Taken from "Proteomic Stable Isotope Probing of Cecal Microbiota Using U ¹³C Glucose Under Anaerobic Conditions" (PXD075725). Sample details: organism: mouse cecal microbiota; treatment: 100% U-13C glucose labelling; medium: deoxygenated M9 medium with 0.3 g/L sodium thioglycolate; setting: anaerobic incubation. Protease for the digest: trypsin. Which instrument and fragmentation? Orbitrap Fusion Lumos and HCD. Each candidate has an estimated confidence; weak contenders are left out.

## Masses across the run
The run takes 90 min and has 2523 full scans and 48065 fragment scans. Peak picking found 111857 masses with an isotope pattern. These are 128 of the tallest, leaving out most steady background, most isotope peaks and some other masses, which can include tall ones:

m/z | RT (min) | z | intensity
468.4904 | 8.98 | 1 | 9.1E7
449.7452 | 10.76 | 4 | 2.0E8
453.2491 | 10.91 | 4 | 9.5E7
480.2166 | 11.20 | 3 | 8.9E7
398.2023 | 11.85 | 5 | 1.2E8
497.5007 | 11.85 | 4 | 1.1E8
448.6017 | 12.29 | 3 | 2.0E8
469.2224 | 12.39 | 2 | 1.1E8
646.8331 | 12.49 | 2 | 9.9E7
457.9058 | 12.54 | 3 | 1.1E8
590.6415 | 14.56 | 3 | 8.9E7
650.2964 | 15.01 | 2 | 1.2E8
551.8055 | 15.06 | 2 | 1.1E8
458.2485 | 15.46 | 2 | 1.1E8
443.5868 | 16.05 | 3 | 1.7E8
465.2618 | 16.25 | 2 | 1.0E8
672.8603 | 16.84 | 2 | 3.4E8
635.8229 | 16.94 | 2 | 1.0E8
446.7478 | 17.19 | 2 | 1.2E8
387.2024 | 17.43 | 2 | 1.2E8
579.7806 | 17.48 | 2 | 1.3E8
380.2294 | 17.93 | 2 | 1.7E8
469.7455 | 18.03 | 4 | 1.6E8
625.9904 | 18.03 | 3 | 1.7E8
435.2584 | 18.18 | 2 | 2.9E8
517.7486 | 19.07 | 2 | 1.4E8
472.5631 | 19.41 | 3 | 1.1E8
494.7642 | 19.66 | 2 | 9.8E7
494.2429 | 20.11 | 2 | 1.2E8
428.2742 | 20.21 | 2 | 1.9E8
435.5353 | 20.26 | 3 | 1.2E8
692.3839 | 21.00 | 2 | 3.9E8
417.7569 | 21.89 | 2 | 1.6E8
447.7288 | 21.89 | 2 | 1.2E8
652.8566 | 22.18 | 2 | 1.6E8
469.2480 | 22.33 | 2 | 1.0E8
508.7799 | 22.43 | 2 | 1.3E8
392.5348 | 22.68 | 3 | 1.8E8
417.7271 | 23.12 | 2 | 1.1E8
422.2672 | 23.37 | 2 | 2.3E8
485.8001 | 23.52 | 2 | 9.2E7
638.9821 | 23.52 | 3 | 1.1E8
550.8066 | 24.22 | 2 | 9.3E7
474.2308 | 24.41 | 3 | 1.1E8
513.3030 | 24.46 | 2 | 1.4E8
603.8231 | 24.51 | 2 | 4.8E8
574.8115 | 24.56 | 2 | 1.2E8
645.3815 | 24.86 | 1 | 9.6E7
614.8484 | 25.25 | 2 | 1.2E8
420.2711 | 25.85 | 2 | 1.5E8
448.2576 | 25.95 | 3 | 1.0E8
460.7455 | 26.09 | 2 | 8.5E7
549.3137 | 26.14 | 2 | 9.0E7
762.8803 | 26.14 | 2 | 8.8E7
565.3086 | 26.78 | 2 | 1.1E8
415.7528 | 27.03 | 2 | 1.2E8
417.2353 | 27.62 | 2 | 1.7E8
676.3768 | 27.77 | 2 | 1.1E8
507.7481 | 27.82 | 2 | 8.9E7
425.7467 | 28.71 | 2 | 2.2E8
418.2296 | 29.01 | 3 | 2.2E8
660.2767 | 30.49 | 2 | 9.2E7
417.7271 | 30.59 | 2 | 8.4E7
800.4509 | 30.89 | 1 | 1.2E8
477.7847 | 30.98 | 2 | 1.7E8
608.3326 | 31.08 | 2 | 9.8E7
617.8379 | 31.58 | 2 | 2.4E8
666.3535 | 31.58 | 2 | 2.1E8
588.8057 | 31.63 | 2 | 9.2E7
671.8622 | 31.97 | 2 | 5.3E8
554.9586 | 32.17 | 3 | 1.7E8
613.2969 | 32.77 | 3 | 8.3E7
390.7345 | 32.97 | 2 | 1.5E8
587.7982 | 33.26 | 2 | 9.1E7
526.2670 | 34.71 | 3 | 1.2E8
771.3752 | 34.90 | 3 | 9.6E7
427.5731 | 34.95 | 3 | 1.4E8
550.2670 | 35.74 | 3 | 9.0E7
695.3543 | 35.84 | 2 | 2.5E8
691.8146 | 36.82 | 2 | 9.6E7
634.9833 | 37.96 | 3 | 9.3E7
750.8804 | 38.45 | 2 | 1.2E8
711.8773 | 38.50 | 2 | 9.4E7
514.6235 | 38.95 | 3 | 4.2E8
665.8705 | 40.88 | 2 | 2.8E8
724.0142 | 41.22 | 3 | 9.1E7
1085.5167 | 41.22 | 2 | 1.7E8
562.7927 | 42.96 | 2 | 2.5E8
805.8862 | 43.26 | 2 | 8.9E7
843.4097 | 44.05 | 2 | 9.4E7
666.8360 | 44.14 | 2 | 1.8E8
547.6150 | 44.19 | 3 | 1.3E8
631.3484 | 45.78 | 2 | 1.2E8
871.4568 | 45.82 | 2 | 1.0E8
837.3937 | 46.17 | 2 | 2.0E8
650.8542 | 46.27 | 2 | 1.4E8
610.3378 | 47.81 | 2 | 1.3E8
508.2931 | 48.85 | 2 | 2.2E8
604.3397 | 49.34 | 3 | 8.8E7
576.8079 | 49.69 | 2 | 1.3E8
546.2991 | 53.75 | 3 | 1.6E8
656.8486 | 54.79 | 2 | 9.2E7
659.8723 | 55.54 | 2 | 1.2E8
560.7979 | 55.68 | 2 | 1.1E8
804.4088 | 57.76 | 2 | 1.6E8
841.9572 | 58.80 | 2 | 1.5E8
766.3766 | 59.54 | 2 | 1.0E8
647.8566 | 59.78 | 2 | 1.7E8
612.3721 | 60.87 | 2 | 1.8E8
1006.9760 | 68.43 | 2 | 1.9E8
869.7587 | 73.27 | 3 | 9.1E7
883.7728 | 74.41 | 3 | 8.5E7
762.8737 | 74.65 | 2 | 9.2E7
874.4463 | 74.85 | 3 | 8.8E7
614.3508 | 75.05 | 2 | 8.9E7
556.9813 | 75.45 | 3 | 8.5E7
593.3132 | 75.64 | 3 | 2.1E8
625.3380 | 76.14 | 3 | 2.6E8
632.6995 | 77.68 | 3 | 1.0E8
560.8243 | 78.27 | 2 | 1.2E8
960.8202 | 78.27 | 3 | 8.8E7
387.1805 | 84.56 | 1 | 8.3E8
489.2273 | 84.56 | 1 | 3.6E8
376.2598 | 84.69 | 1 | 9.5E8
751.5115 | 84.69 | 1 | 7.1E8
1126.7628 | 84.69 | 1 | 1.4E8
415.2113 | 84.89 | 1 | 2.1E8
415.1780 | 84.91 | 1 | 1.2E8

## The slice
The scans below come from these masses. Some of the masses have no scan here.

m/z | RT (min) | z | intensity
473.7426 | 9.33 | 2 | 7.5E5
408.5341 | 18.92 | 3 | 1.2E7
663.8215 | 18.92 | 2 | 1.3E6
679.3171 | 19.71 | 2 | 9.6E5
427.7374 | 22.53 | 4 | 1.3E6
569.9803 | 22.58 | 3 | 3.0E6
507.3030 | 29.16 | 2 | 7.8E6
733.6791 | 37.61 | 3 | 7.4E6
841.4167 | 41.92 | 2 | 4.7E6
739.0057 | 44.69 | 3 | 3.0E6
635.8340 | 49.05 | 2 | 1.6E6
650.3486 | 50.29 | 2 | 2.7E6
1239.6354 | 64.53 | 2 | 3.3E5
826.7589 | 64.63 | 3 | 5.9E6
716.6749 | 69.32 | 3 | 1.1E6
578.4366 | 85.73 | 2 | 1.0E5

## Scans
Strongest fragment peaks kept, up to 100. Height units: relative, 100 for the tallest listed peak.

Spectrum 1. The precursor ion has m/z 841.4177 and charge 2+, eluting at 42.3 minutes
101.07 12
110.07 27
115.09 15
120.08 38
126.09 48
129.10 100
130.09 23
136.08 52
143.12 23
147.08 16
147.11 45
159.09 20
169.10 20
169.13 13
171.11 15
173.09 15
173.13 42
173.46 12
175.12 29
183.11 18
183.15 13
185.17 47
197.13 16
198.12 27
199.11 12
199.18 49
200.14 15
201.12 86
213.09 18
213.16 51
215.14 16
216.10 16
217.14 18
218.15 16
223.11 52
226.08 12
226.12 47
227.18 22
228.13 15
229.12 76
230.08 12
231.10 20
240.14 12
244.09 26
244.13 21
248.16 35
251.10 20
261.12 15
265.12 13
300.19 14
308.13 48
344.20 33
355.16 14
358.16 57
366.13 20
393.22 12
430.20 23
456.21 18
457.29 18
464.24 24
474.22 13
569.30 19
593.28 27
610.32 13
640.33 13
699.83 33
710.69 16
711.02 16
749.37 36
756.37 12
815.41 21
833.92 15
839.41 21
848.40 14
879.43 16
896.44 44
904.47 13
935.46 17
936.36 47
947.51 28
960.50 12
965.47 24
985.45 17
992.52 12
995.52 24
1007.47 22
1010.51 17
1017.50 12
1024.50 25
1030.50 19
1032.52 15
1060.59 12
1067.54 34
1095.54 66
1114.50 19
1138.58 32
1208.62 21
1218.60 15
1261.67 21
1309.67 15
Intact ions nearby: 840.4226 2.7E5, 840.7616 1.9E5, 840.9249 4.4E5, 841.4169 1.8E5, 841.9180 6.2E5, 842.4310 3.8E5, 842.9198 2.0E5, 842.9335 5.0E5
Fragment matches: 147.11 (y1 +K), 248.16 (y2 +T), 464.24 (y4 +SE), 593.28 (y5 +E), 749.37 (y7 +GV), 896.44 (y8 +F), 1024.50 (y9 +Q), 1095.54 (y10 +A), 1208.62 (y11 +L), 1309.67 (y12 +T), 244.13 (b3 +AAT), 474.22 (b5 +ET), 1218.60 (b12), 129.10 (y1-H2O), 130.09 (y1-NH3), 1007.47 (y9-NH3), 226.12 (b3-H2O), 355.16 (b4-H2O), 456.21 (b5-H2O), 569.30 (b6-H2O), 640.33 (b7-H2O), 115.09 (a2), 101.07 (imm Q), 120.08 (imm F)
Best candidate: AATETLAQFGVESETK, confident, 99%

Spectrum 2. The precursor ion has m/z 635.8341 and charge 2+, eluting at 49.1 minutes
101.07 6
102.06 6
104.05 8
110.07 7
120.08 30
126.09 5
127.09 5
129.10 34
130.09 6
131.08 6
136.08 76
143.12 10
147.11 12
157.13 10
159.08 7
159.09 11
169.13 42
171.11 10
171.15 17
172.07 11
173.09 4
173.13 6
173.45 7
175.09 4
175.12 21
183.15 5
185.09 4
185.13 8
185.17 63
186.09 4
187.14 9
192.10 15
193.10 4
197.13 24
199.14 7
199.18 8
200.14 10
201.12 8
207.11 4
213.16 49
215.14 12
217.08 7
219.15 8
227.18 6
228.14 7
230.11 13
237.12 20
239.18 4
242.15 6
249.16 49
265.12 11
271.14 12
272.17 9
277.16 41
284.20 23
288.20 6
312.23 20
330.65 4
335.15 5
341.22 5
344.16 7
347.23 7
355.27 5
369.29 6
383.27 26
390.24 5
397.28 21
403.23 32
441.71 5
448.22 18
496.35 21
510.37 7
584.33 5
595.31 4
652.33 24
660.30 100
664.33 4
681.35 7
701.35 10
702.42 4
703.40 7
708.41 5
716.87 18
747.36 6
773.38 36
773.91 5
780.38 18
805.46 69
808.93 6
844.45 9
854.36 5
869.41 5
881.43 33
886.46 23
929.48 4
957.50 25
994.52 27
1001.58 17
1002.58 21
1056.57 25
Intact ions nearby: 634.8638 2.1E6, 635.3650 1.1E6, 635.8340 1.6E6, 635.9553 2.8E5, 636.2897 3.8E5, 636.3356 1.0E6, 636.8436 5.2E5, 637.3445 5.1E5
Fragment matches: 175.12 (y1 +R), 335.15 (y2 +C(cam)), 595.31 (y4 +FI), 652.33 (y5 +G), 780.38 (y6 +Q), 881.43 (y7 +T), 994.52 (y8 +L), 277.16 (b2 +IY), 390.24 (b3 +L), 249.16 (a2), 101.07 (imm Q), 120.08 (imm F), 136.08 (imm Y)
Best candidate: IYLTQGFIC(cam)R, probable, 95%

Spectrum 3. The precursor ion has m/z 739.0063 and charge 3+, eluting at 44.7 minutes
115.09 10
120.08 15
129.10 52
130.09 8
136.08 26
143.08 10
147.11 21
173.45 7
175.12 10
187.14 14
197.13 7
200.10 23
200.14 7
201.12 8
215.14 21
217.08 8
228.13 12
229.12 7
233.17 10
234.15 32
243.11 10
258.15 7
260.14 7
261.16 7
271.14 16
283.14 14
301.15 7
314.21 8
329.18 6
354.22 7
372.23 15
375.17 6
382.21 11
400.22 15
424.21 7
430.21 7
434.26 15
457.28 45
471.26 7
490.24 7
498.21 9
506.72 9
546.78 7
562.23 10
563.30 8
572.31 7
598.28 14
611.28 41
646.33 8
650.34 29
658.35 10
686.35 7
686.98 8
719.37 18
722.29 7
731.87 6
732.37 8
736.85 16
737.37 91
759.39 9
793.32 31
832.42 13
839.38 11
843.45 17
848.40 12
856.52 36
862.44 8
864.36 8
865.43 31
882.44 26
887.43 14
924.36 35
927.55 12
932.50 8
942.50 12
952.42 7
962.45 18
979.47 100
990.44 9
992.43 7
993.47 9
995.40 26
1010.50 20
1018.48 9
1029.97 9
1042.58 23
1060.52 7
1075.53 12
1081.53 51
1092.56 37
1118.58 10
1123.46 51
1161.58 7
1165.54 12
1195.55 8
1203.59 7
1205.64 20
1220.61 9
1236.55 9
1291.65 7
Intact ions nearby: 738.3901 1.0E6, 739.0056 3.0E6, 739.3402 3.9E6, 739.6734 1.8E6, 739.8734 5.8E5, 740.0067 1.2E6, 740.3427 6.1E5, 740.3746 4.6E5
Fragment matches: 147.11 (y1 +K), 234.15 (y2 +S), 434.26 (y4 +SI), 563.30 (y5 +E), 650.34 (y6 +S), 737.37 (y7 +S), 865.43 (y8 +Q), 979.47 (y9 +N), 490.24 (y9++), 1092.56 (y10 +I), 546.78 (y10++), 1220.61 (y11 +Q), 1291.65 (y12 +A), 646.33 (y12++), 260.14 (b2 +MK), 375.17 (b3 +D), 722.29 (b6 +MTD), 793.32 (b7 +A), 924.36 (b8 +M), 995.40 (b9 +A), 498.21 (b9++), 1123.46 (b10 +Q), 562.23 (b10++), 1236.55 (b11 +I), 129.10 (y1-H2O), 130.09 (y1-NH3), 848.40 (y8-NH3), 424.21 (y8-H2O++), 962.45 (y9-NH3), 1075.53 (y10-NH3), 1203.59 (y11-NH3), 200.10 (internal AQ), 200.14 (internal IN-CO), 201.12 (internal SI), 217.08 (internal TD), 228.13 (internal IN), 243.11 (internal NQ)
Best candidate: MKDMTDAMAQINQSSESISK, possible, 55%; else MKDMTDAMQAINQSSESISK, unlikely, 20%

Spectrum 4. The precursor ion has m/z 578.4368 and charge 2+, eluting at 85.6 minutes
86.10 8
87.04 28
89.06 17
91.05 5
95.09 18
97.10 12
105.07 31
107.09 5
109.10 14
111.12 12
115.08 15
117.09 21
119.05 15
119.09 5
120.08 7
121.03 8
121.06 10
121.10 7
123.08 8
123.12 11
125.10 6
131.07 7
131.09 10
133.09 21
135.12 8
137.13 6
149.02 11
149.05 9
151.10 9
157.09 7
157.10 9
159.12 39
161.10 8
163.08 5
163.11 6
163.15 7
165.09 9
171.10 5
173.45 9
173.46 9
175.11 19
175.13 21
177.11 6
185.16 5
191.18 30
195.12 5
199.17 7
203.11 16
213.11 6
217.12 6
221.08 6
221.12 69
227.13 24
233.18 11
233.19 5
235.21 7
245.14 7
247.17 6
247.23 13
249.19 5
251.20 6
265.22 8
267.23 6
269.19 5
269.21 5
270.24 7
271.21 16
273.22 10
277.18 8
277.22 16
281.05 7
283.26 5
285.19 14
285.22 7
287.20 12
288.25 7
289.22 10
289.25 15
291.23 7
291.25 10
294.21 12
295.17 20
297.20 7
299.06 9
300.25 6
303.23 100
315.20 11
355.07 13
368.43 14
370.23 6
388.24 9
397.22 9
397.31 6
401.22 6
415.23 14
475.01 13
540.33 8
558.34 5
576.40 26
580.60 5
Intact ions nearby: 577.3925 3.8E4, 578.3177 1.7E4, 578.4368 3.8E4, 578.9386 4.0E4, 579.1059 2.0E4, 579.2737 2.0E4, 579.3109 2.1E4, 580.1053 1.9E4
Fragment matches: -
Best candidate: unidentified

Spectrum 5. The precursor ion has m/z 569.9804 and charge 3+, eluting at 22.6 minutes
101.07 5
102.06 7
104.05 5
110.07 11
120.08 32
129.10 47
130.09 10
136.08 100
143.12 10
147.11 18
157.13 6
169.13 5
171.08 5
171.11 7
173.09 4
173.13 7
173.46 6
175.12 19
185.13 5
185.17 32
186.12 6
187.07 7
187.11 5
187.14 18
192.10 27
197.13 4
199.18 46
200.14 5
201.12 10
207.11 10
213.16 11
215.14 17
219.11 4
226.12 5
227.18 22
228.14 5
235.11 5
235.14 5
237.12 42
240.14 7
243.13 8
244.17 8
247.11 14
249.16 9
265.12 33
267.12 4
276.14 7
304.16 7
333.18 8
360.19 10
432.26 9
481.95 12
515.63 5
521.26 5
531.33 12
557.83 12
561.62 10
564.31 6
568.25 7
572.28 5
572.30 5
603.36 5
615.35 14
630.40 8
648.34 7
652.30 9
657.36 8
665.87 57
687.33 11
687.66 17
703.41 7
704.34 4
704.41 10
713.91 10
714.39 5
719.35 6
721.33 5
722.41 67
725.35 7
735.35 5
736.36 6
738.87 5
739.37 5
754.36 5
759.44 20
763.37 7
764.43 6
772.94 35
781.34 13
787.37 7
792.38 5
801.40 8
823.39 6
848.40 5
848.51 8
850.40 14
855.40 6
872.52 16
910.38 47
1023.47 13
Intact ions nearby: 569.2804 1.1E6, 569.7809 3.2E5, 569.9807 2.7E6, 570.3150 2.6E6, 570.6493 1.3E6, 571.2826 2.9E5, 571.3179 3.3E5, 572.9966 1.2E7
Fragment matches: 175.12 (y1 +R), 304.16 (y2 +E), 432.26 (y3 +K), 531.33 (y4 +V), 630.40 (y5 +V), 759.44 (y6 +E), 872.52 (y7 +I), 557.83 (y9++ +NK), 615.35 (y10++ +D), 665.87 (y11++ +T), 722.41 (y12++ +I), 481.95 (y12+++), 772.94 (y13++ +T), 515.63 (y13+++), 265.12 (b2 +YT), 657.36 (y11-NH3++), 713.91 (y12-NH3++), 247.11 (b2-H2O), 360.19 (b3-H2O), 237.12 (a2), 564.31 (precursor-NH3+++), 102.06 (imm E), 136.08 (imm Y)
Best candidate: YTITDNKIEVVKER, confident, 99%

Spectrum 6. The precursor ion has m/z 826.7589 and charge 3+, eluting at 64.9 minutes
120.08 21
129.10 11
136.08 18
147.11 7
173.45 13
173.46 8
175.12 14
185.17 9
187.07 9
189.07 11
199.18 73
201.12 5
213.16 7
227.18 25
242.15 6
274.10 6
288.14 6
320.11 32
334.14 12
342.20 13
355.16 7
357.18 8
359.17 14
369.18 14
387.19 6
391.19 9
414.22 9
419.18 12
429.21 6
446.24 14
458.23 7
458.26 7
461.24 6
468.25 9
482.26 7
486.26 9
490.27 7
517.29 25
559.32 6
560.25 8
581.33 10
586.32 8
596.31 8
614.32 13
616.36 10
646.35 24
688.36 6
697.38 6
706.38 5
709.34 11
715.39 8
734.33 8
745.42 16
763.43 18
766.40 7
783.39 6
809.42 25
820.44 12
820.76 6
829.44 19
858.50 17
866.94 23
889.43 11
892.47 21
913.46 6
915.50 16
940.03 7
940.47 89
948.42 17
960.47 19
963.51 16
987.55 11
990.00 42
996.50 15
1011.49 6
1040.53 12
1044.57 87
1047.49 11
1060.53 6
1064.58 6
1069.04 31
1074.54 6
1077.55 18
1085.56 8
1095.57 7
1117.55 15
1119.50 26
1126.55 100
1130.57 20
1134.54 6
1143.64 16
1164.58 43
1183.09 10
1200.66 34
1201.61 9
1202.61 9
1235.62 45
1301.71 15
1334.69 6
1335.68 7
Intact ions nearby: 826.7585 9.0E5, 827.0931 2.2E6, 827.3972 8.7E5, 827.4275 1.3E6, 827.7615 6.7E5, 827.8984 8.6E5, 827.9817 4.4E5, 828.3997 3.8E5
Fragment matches: 175.12 (y1 +R), 915.50 (y8), 458.26 (y8++), 809.42 (y15++), 866.94 (y16++ +D), 940.47 (y17++ +F), 990.00 (y18++ +V), 1040.53 (y19++ +T), 1069.04 (y20++ +G), 1126.55 (y21++ +D), 1183.09 (y22++ +L), 227.18 (b2 +LL), 342.20 (b3 +D), 1095.57 (b21++), 1060.53 (y20-NH3++), 1117.55 (y21-H2O++), 482.26 (b5-H2O), 581.33 (b6-H2O), 199.18 (a2), 820.76 (precursor-H2O+++), 274.10 (internal DGT), 355.16 (internal GEPA), 387.19 (internal LDGT), 120.08 (imm F)
Best candidate: LLDGTVFDSSVSRGEPATFPLNR, confident, 99%
Likely interfering peptide: MGMVASNAEFVGWVR (2+), giving 189.07 (b2), 320.11 (b3), 419.18 (b4), 517.29 (y4), 616.36 (y5), 763.43 (y6), 892.47 (y7), 963.51 (y8), 1077.55 (y9), 1164.58 (y10), 1235.62 (y11), 1334.69 (y12)

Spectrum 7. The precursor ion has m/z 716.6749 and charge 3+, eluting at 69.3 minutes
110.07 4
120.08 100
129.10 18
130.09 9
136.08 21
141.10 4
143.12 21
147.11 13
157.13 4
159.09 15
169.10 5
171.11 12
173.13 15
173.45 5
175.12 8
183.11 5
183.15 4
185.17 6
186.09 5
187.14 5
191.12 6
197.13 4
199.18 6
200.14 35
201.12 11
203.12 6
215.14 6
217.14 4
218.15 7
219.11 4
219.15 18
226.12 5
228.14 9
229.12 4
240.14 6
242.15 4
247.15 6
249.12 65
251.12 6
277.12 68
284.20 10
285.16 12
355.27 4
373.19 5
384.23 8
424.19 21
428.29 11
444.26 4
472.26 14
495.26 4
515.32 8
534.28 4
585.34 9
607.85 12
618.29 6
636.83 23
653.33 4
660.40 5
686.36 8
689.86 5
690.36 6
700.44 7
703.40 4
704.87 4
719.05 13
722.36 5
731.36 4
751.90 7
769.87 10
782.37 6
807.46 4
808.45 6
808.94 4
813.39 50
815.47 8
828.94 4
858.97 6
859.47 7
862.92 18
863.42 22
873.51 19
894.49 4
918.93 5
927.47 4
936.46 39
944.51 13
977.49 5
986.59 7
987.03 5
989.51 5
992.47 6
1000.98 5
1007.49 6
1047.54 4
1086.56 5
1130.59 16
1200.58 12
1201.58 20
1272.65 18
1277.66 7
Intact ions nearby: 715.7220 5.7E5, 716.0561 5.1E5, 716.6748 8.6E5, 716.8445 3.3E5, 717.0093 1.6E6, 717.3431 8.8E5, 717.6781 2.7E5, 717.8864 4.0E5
Fragment matches: 147.11 (y1 +K), 218.15 (y2 +A), 428.29 (y4 +PL), 515.32 (y5 +S), 700.44 (y7 +GK), 815.47 (y8 +D), 944.51 (y9 +E), 1130.59 (y10 +W), 1277.66 (y11 +F), 689.86 (y12++ +T), 769.87 (y13++ +C(cam)), 813.39 (y14++ +S), 862.92 (y15++ +V), 936.46 (y16++ +F), 1000.98 (y17++ +E), 277.12 (b2 +FE), 424.19 (b3 +F), 129.10 (y1-H2O), 130.09 (y1-NH3), 200.14 (y2-H2O), 201.12 (y2-NH3), 249.12 (a2), 219.15 (internal FV-CO), 247.15 (internal FV), 120.08 (imm F), 159.09 (imm W), 690.36 (y12++ iso1), 863.42 (y15++ iso1)
Best candidate: FEFVSC(cam)TFWEDGKSPLAK, confident, 99%

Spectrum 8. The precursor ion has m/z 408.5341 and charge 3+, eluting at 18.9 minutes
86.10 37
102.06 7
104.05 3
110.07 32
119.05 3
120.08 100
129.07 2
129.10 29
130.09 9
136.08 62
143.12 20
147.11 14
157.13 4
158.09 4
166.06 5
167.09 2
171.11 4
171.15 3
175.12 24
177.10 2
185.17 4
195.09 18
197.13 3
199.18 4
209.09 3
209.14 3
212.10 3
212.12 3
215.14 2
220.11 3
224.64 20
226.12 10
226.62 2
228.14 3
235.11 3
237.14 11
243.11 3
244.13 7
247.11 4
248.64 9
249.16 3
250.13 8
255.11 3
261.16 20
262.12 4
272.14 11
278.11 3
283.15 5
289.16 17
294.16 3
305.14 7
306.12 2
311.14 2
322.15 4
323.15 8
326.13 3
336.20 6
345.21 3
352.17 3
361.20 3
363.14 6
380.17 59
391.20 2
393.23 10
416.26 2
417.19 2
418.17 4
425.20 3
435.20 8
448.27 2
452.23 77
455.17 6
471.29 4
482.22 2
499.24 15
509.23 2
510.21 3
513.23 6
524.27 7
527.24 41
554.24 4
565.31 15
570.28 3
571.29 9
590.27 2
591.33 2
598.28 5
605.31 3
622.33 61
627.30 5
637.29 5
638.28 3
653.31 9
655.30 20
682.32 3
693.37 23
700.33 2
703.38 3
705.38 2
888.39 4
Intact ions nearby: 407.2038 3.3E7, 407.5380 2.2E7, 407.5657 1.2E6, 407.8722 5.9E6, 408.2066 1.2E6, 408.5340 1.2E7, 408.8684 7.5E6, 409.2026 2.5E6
Fragment matches: 147.11 (y1 +K), 261.16 (y2 +N), 571.29 (y4 +YF), 700.33 (y5 +E), 888.39 (y7 +GM), 513.23 (y8++ +H), 336.20 (b3 +VVH), 393.23 (b4 +G), 524.27 (b5 +M), 653.31 (b6 +E), 129.10 (y1-H2O), 130.09 (y1-NH3), 244.13 (y2-NH3), 391.20 (y3-NH3), 682.32 (y5-H2O), 171.15 (a2), 294.16 (internal VHG), 326.13 (internal HGM), 425.20 (internal VHGM), 455.17 (internal HGME), 102.06 (imm E), 104.05 (imm M), 110.07 (imm H), 120.08 (imm F), 136.08 (imm Y)
Best candidate: VVHGMEYFNK, confident, 99%
Likely interfering peptide: HGQGFAGLYNR (3+), giving 175.12 (y1), 195.09 (b2), 289.16 (y2), 323.15 (b3), 380.17 (b4), 452.23 (y3), 527.24 (b5), 565.31 (y4), 598.28 (b6), 622.33 (y5), 655.30 (b7), 693.37 (y6)

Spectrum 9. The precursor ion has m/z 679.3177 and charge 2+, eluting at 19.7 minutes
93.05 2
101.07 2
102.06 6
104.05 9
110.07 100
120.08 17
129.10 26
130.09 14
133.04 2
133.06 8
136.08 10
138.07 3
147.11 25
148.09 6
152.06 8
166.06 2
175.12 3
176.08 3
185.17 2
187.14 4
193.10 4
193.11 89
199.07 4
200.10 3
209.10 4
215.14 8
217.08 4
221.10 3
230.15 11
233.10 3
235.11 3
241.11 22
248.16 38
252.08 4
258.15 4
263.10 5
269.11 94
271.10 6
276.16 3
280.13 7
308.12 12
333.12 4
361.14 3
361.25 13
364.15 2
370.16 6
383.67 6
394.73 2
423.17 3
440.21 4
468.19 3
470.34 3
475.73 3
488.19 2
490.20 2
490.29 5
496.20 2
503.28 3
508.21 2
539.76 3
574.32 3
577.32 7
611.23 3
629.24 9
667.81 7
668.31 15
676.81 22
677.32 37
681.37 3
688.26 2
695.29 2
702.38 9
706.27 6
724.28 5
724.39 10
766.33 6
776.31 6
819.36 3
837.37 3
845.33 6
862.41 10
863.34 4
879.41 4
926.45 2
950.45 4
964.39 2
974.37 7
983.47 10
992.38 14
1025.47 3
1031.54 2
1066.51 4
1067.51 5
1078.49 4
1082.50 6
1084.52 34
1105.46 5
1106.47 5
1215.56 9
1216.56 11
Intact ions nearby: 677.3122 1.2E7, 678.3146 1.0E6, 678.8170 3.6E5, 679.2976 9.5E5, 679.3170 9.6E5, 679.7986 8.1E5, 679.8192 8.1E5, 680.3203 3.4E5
Fragment matches: -
Best candidate: no reliable match
Some peaks fit a peptide that may have been co-isolated: AGM(ox)GYC(cam)GAANIEK (2+), giving 147.11 (y1), 276.16 (y2), 333.12 (b4), 503.28 (y4), 574.32 (y5), 702.38 (y7), 862.41 (y8), 1025.47 (y9), 1082.50 (y10)

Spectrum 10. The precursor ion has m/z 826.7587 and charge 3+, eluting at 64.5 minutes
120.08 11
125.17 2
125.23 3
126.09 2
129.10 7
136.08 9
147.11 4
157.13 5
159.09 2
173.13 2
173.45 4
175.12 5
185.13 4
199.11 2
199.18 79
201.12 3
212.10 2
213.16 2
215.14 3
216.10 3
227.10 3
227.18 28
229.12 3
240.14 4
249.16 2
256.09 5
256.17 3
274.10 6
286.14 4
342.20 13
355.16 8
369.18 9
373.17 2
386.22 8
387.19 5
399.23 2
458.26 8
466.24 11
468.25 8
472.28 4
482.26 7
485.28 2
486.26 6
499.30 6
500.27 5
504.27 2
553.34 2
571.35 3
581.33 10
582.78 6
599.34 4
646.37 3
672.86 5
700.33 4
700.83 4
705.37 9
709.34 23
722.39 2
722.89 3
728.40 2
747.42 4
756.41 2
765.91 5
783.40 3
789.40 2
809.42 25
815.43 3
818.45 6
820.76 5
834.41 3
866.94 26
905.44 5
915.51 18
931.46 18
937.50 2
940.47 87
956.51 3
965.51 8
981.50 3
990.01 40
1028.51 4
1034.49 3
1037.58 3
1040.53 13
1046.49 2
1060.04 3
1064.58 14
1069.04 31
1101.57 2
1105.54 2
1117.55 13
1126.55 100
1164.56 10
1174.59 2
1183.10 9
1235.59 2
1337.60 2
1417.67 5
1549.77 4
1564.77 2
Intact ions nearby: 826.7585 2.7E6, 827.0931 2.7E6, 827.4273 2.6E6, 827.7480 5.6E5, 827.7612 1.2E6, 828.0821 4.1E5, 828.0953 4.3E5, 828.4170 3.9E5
The same precursor as scan 6 and at about the same time. Recurring here: that scan's y15++, y16++, y17++, y18++, y19++, y20++, y21++ and y22++.
Fragment matches: 175.12 (y1 +R), 499.30 (y4 +PLN), 646.37 (y5 +F), 747.42 (y6 +T), 915.51 (y8 +PA), 458.26 (y8++), 1101.57 (y10 +GE), 672.86 (y12++ +SR), 722.39 (y13++ +V), 765.91 (y14++ +S), 809.42 (y15++ +S), 866.94 (y16++ +D), 940.47 (y17++ +F), 990.01 (y18++ +V), 1040.53 (y19++ +T), 1069.04 (y20++ +G), 1126.55 (y21++ +D), 1183.10 (y22++ +L), 227.18 (b2 +LL), 342.20 (b3 +D), 399.23 (b4 +G), 500.27 (b5 +T), 599.34 (b6 +V), 931.46 (y17-H2O++), 1060.04 (y20-H2O++), 1117.55 (y21-H2O++), 1174.59 (y22-NH3++), 482.26 (b5-H2O), 581.33 (b6-H2O), 728.40 (b7-H2O), 199.18 (a2), 472.28 (a5), 571.35 (a6), 820.76 (precursor-H2O+++), 173.13 (internal TV-CO), 199.11 (internal EP-CO), 201.12 (internal TV), 227.10 (internal EP), 229.12 (internal LD), 256.09 (internal DGT-H2O), 274.10 (internal DGT), 286.14 (internal LDG), 355.16 (internal GEPA), 373.17 (internal DGTV), 387.19 (internal LDGT), 120.08 (imm F), 722.89 (y13++ iso1)
Best candidate: LLDGTVFDSSVSRGEPATFPLNR, confident, 99%

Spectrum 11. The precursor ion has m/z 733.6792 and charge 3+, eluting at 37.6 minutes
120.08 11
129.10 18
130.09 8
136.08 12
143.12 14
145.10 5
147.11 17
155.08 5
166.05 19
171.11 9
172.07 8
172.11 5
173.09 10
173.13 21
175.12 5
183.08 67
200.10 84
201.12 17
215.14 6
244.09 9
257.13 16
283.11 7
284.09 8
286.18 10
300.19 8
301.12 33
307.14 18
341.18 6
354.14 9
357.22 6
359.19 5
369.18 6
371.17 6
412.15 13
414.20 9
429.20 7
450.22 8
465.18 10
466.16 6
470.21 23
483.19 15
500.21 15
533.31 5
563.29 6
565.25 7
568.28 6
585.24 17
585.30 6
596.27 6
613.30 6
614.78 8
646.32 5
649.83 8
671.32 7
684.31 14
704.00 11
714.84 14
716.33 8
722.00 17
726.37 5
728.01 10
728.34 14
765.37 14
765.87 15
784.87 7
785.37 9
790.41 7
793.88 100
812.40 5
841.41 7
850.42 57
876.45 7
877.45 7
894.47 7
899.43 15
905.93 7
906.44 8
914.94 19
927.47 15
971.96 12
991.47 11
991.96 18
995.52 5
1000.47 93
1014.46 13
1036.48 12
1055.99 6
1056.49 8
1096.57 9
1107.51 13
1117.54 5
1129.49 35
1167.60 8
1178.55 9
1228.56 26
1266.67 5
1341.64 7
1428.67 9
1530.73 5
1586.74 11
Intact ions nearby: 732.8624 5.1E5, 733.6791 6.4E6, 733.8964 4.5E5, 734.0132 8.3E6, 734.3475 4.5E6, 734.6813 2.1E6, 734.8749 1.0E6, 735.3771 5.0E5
Fragment matches: 147.11 (y1 +K), 307.14 (y2 +C(cam)), 470.21 (y3 +Y), 585.24 (y4 +D), 684.31 (y5 +V), 812.40 (y6 +K), 899.43 (y7 +S), 450.22 (y7++), 1014.46 (y8 +D), 1129.49 (y9 +D), 565.25 (y9++), 1228.56 (y10 +V), 614.78 (y10++), 1341.64 (y11 +L), 671.32 (y11++), 1428.67 (y12 +S), 714.84 (y12++), 765.37 (y13++ +T), 1586.74 (y14 +G), 793.88 (y14++), 850.42 (y15++ +I), 914.94 (y16++ +E), 971.96 (y17++ +N), 1000.47 (y18++ +G), 200.10 (b2 +AQ), 257.13 (b3 +G), 371.17 (b4 +N), 500.21 (b5 +E), 613.30 (b6 +I), 129.10 (y1-H2O), 130.09 (y1-NH3), 784.87 (y14-H2O++), 841.41 (y15-H2O++), 905.93 (y16-H2O++), 991.47 (y18-H2O++), 991.96 (y18-NH3++), 1055.99 (y19-NH3++), 183.08 (b2-NH3), 354.14 (b4-NH3), 483.19 (b5-NH3), 596.27 (b6-NH3), 172.11 (a2), 585.30 (a6), 728.01 (precursor-NH3+++), 143.12 (internal IG-CO), 171.11 (internal IG), 172.07 (internal GN), 173.13 (internal SL-CO), 201.12 (internal SL), 244.09 (internal NE), 283.11 (internal GNE-H2O), 300.19 (internal SLV), 301.12 (internal GNE), 359.19 (internal IGTS), 414.20 (internal GNEI), 136.08 (imm Y), 728.34 (precursor-NH3+++ iso1), 765.87 (y13++ iso1), 785.37 (y14-H2O++ iso1), 906.44 (y16-H2O++ iso1), 1056.49 (y19-NH3++ iso1)
Best candidate: AQGNEIGTSLVDDSKVDYC(cam)K, confident, 99%

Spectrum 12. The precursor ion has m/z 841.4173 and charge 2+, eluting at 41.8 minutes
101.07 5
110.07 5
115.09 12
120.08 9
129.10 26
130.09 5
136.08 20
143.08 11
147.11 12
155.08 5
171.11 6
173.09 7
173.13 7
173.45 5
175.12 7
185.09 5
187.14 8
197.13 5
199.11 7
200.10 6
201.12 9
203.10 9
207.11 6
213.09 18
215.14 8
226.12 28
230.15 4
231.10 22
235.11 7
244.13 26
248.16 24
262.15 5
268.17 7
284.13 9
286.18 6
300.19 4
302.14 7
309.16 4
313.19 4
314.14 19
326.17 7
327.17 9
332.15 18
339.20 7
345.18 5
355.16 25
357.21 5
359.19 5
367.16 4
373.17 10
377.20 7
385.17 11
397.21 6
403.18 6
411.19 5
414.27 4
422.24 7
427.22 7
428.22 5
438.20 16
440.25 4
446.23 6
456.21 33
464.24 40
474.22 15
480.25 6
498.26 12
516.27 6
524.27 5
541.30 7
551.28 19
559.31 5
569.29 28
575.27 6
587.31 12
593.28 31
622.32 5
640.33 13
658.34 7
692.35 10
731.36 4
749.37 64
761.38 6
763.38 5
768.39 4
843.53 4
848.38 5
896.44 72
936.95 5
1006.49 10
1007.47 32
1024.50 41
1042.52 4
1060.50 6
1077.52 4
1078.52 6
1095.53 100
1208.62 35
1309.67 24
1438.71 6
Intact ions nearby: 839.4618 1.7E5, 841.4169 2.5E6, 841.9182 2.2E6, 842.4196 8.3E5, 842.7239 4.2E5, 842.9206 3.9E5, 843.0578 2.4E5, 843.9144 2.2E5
The same precursor as scan 1. The peaks in common include that scan's y4, y5, y7, y8, y9, y10, y11 and y12.
Fragment matches: 147.11 (y1 +K), 248.16 (y2 +T), 377.20 (y3 +E), 464.24 (y4 +S), 593.28 (y5 +E), 692.35 (y6 +V), 749.37 (y7 +G), 896.44 (y8 +F), 1024.50 (y9 +Q), 1095.53 (y10 +A), 1208.62 (y11 +L), 1309.67 (y12 +T), 1438.71 (y13 +E), 143.08 (b2 +AA), 244.13 (b3 +T), 373.17 (b4 +E), 474.22 (b5 +T), 587.31 (b6 +L), 658.34 (b7 +A), 129.10 (y1-H2O), 130.09 (y1-NH3), 230.15 (y2-H2O), 359.19 (y3-H2O), 446.23 (y4-H2O), 575.27 (y5-H2O), 731.36 (y7-H2O), 1006.49 (y9-H2O), 1007.47 (y9-NH3), 1077.52 (y10-H2O), 761.38 (y14-H2O++), 226.12 (b3-H2O), 355.16 (b4-H2O), 456.21 (b5-H2O), 569.29 (b6-H2O), 640.33 (b7-H2O), 768.39 (b8-H2O), 115.09 (a2), 345.18 (a4), 559.31 (a6), 155.08 (internal AT-H2O), 173.09 (internal AT), 187.14 (internal TL-CO), 197.13 (internal TL-H2O), 200.10 (internal AQ), 203.10 (internal TE-CO), 213.09 (internal TE-H2O), 215.14 (internal TL), 231.10 (internal TE), 268.17 (internal TLA-H2O), 284.13 (internal ATE-H2O), 286.18 (internal TLA), 302.14 (internal ATE), 313.19 (internal LAQ), 314.14 (internal TET-H2O), 332.15 (internal TET), 403.18 (internal ATET), 101.07 (imm Q), 120.08 (imm F)
Best candidate: AATETLAQFGVESETK, confident, 99%

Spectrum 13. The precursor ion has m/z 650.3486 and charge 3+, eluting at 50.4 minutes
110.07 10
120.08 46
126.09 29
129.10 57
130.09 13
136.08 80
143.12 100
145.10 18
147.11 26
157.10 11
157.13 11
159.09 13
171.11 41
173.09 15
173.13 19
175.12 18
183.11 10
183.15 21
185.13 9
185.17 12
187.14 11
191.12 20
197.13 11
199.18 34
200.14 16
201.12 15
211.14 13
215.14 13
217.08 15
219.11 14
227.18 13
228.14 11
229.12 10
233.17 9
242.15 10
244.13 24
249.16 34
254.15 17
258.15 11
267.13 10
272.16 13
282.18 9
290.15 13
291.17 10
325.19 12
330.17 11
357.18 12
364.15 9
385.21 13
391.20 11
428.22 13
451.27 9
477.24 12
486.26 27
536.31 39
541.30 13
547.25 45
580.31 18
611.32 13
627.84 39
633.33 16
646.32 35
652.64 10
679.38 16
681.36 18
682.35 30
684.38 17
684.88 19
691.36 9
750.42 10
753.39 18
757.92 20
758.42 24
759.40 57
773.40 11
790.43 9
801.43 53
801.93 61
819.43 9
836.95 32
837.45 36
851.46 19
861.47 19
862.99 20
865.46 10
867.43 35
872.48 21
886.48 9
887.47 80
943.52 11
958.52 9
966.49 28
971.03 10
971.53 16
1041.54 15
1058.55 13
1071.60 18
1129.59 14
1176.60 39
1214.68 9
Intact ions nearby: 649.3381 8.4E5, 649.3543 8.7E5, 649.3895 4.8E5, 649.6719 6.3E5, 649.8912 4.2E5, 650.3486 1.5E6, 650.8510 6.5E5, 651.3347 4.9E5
Fragment matches: -
Best candidate: no reliable match
Some peaks fit a peptide that may have been co-isolated: RIPEDAANLDGINYLSGK (3+), giving 147.11 (y1), 291.17 (y3), 611.32 (b5), 681.36 (y6), 682.35 (b6), 753.39 (b7), 851.46 (y8), 867.43 (b8), 966.49 (y9)

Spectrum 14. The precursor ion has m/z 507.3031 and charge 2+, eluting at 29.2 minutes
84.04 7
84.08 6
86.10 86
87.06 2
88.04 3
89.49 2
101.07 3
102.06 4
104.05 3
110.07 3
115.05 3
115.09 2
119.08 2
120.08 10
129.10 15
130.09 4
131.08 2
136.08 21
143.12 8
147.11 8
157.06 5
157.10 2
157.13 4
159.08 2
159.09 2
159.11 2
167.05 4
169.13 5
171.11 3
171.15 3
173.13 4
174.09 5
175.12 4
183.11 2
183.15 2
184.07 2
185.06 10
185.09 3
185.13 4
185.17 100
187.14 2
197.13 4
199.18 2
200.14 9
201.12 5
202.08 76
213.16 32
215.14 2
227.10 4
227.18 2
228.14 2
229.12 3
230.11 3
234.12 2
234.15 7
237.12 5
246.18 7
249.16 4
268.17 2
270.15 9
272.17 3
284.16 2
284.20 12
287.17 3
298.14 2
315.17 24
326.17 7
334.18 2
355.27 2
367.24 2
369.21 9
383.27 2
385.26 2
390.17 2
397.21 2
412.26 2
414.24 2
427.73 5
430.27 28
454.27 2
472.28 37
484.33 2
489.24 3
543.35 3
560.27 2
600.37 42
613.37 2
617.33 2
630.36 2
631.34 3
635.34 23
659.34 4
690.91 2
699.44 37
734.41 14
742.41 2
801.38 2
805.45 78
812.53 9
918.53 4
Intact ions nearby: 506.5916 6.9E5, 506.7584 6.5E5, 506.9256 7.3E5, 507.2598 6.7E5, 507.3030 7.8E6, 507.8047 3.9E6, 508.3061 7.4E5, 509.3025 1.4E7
Fragment matches: 147.11 (y1 +K), 234.15 (y2 +S), 430.27 (y4 +PV), 543.35 (y5 +L), 600.37 (y6 +G), 699.44 (y7 +V), 812.53 (y8 +I), 202.08 (b2 +SN), 315.17 (b3 +I), 414.24 (b4 +V), 129.10 (y1-H2O), 130.09 (y1-NH3), 412.26 (y4-H2O), 184.07 (b2-H2O), 185.06 (b2-NH3), 298.14 (b3-NH3), 397.21 (b4-NH3), 174.09 (a2), 287.17 (a3), 268.17 (internal GLP), 284.16 (internal PVS), 367.24 (internal VGLP), 383.27 (internal IVGL), 84.08 (imm K-NH3), 86.10 (imm L/I), 87.06 (imm N)
Best candidate: SNIVGLPVSK, confident, 99%

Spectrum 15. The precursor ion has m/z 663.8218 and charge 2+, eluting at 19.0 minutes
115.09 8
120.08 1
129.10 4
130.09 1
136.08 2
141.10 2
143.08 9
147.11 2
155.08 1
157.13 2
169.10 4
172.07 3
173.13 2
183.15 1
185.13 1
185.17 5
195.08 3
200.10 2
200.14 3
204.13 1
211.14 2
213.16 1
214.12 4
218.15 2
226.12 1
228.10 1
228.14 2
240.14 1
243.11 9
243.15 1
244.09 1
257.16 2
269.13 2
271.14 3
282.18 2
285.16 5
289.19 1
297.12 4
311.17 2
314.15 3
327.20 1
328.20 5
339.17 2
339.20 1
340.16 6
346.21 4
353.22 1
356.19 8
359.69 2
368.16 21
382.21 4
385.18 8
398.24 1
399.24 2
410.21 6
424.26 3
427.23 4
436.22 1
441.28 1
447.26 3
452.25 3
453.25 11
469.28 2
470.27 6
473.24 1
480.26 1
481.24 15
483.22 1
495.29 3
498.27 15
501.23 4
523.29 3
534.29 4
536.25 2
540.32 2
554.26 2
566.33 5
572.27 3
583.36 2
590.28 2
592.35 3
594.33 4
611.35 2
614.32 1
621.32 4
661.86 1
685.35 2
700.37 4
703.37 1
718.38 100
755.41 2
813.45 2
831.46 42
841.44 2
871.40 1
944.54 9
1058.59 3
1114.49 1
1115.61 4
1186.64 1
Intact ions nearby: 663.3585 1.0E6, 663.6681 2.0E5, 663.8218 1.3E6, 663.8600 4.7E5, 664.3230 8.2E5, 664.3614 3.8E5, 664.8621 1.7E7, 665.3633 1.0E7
Fragment matches: 147.11 (y1 +K), 204.13 (y2 +G), 452.25 (y4 +FT), 871.40 (y8), 1114.49 (y10 +NE), 213.16 (b2 +LV), 327.20 (b3 +N), 129.10 (y1-H2O), 130.09 (y1-NH3), 185.17 (a2), 120.08 (imm F)
Best candidate: LVNEC(cam)TGTFTGK, probable, 90%

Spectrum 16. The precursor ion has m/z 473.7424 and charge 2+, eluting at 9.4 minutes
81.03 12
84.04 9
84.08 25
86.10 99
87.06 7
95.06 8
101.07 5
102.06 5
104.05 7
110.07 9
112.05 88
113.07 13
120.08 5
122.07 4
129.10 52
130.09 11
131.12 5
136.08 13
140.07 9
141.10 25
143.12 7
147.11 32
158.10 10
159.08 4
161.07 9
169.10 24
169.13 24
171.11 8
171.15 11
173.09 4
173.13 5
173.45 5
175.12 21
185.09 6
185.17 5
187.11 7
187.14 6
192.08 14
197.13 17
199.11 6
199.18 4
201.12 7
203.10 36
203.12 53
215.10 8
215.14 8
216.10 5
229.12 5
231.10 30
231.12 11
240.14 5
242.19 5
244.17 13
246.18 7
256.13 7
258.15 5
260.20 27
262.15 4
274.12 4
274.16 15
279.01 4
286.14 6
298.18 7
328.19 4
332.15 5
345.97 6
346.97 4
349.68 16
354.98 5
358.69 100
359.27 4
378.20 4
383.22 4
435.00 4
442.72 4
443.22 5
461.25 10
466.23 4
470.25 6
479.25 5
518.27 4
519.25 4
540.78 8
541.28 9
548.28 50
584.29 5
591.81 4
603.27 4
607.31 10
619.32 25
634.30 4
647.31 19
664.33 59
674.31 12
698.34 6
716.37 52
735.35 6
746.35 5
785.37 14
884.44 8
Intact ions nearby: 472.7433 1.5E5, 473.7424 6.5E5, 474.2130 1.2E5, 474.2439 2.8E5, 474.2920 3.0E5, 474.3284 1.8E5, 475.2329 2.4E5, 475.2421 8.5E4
Fragment matches: 175.12 (y1 +R), 262.15 (y2 +S), 461.25 (y5 +GAA), 548.28 (y6 +S), 619.32 (y7 +A), 716.37 (y8 +P), 358.69 (y8++), 231.12 (b2 +MV), 349.68 (y8-H2O++), 203.12 (a2), 216.10 (internal ASG), 256.13 (internal PAS), 104.05 (imm M)
Best candidate: MVPASGAASR, confident, 99%

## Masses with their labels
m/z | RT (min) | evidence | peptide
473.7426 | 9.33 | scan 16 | MVPASGAASR
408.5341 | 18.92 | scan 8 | VVHGMEYFNK
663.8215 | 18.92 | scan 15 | LVNEC(cam)TGTFTGK
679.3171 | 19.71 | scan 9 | unassigned
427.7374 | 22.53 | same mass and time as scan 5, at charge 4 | YTITDNKIEVVKER
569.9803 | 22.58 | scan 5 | YTITDNKIEVVKER
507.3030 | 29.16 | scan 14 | SNIVGLPVSK
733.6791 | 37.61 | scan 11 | AQGNEIGTSLVDDSKVDYC(cam)K
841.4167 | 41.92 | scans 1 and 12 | AATETLAQFGVESETK
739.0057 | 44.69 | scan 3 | MKDMTDAMAQINQSSESISK (uncertain)
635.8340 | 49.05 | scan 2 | IYLTQGFIC(cam)R
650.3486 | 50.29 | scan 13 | unassigned
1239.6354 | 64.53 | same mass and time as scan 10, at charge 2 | LLDGTVFDSSVSRGEPATFPLNR
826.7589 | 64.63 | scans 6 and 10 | LLDGTVFDSSVSRGEPATFPLNR
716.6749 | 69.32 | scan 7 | FEFVSC(cam)TFWEDGKSPLAK
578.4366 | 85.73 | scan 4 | unassigned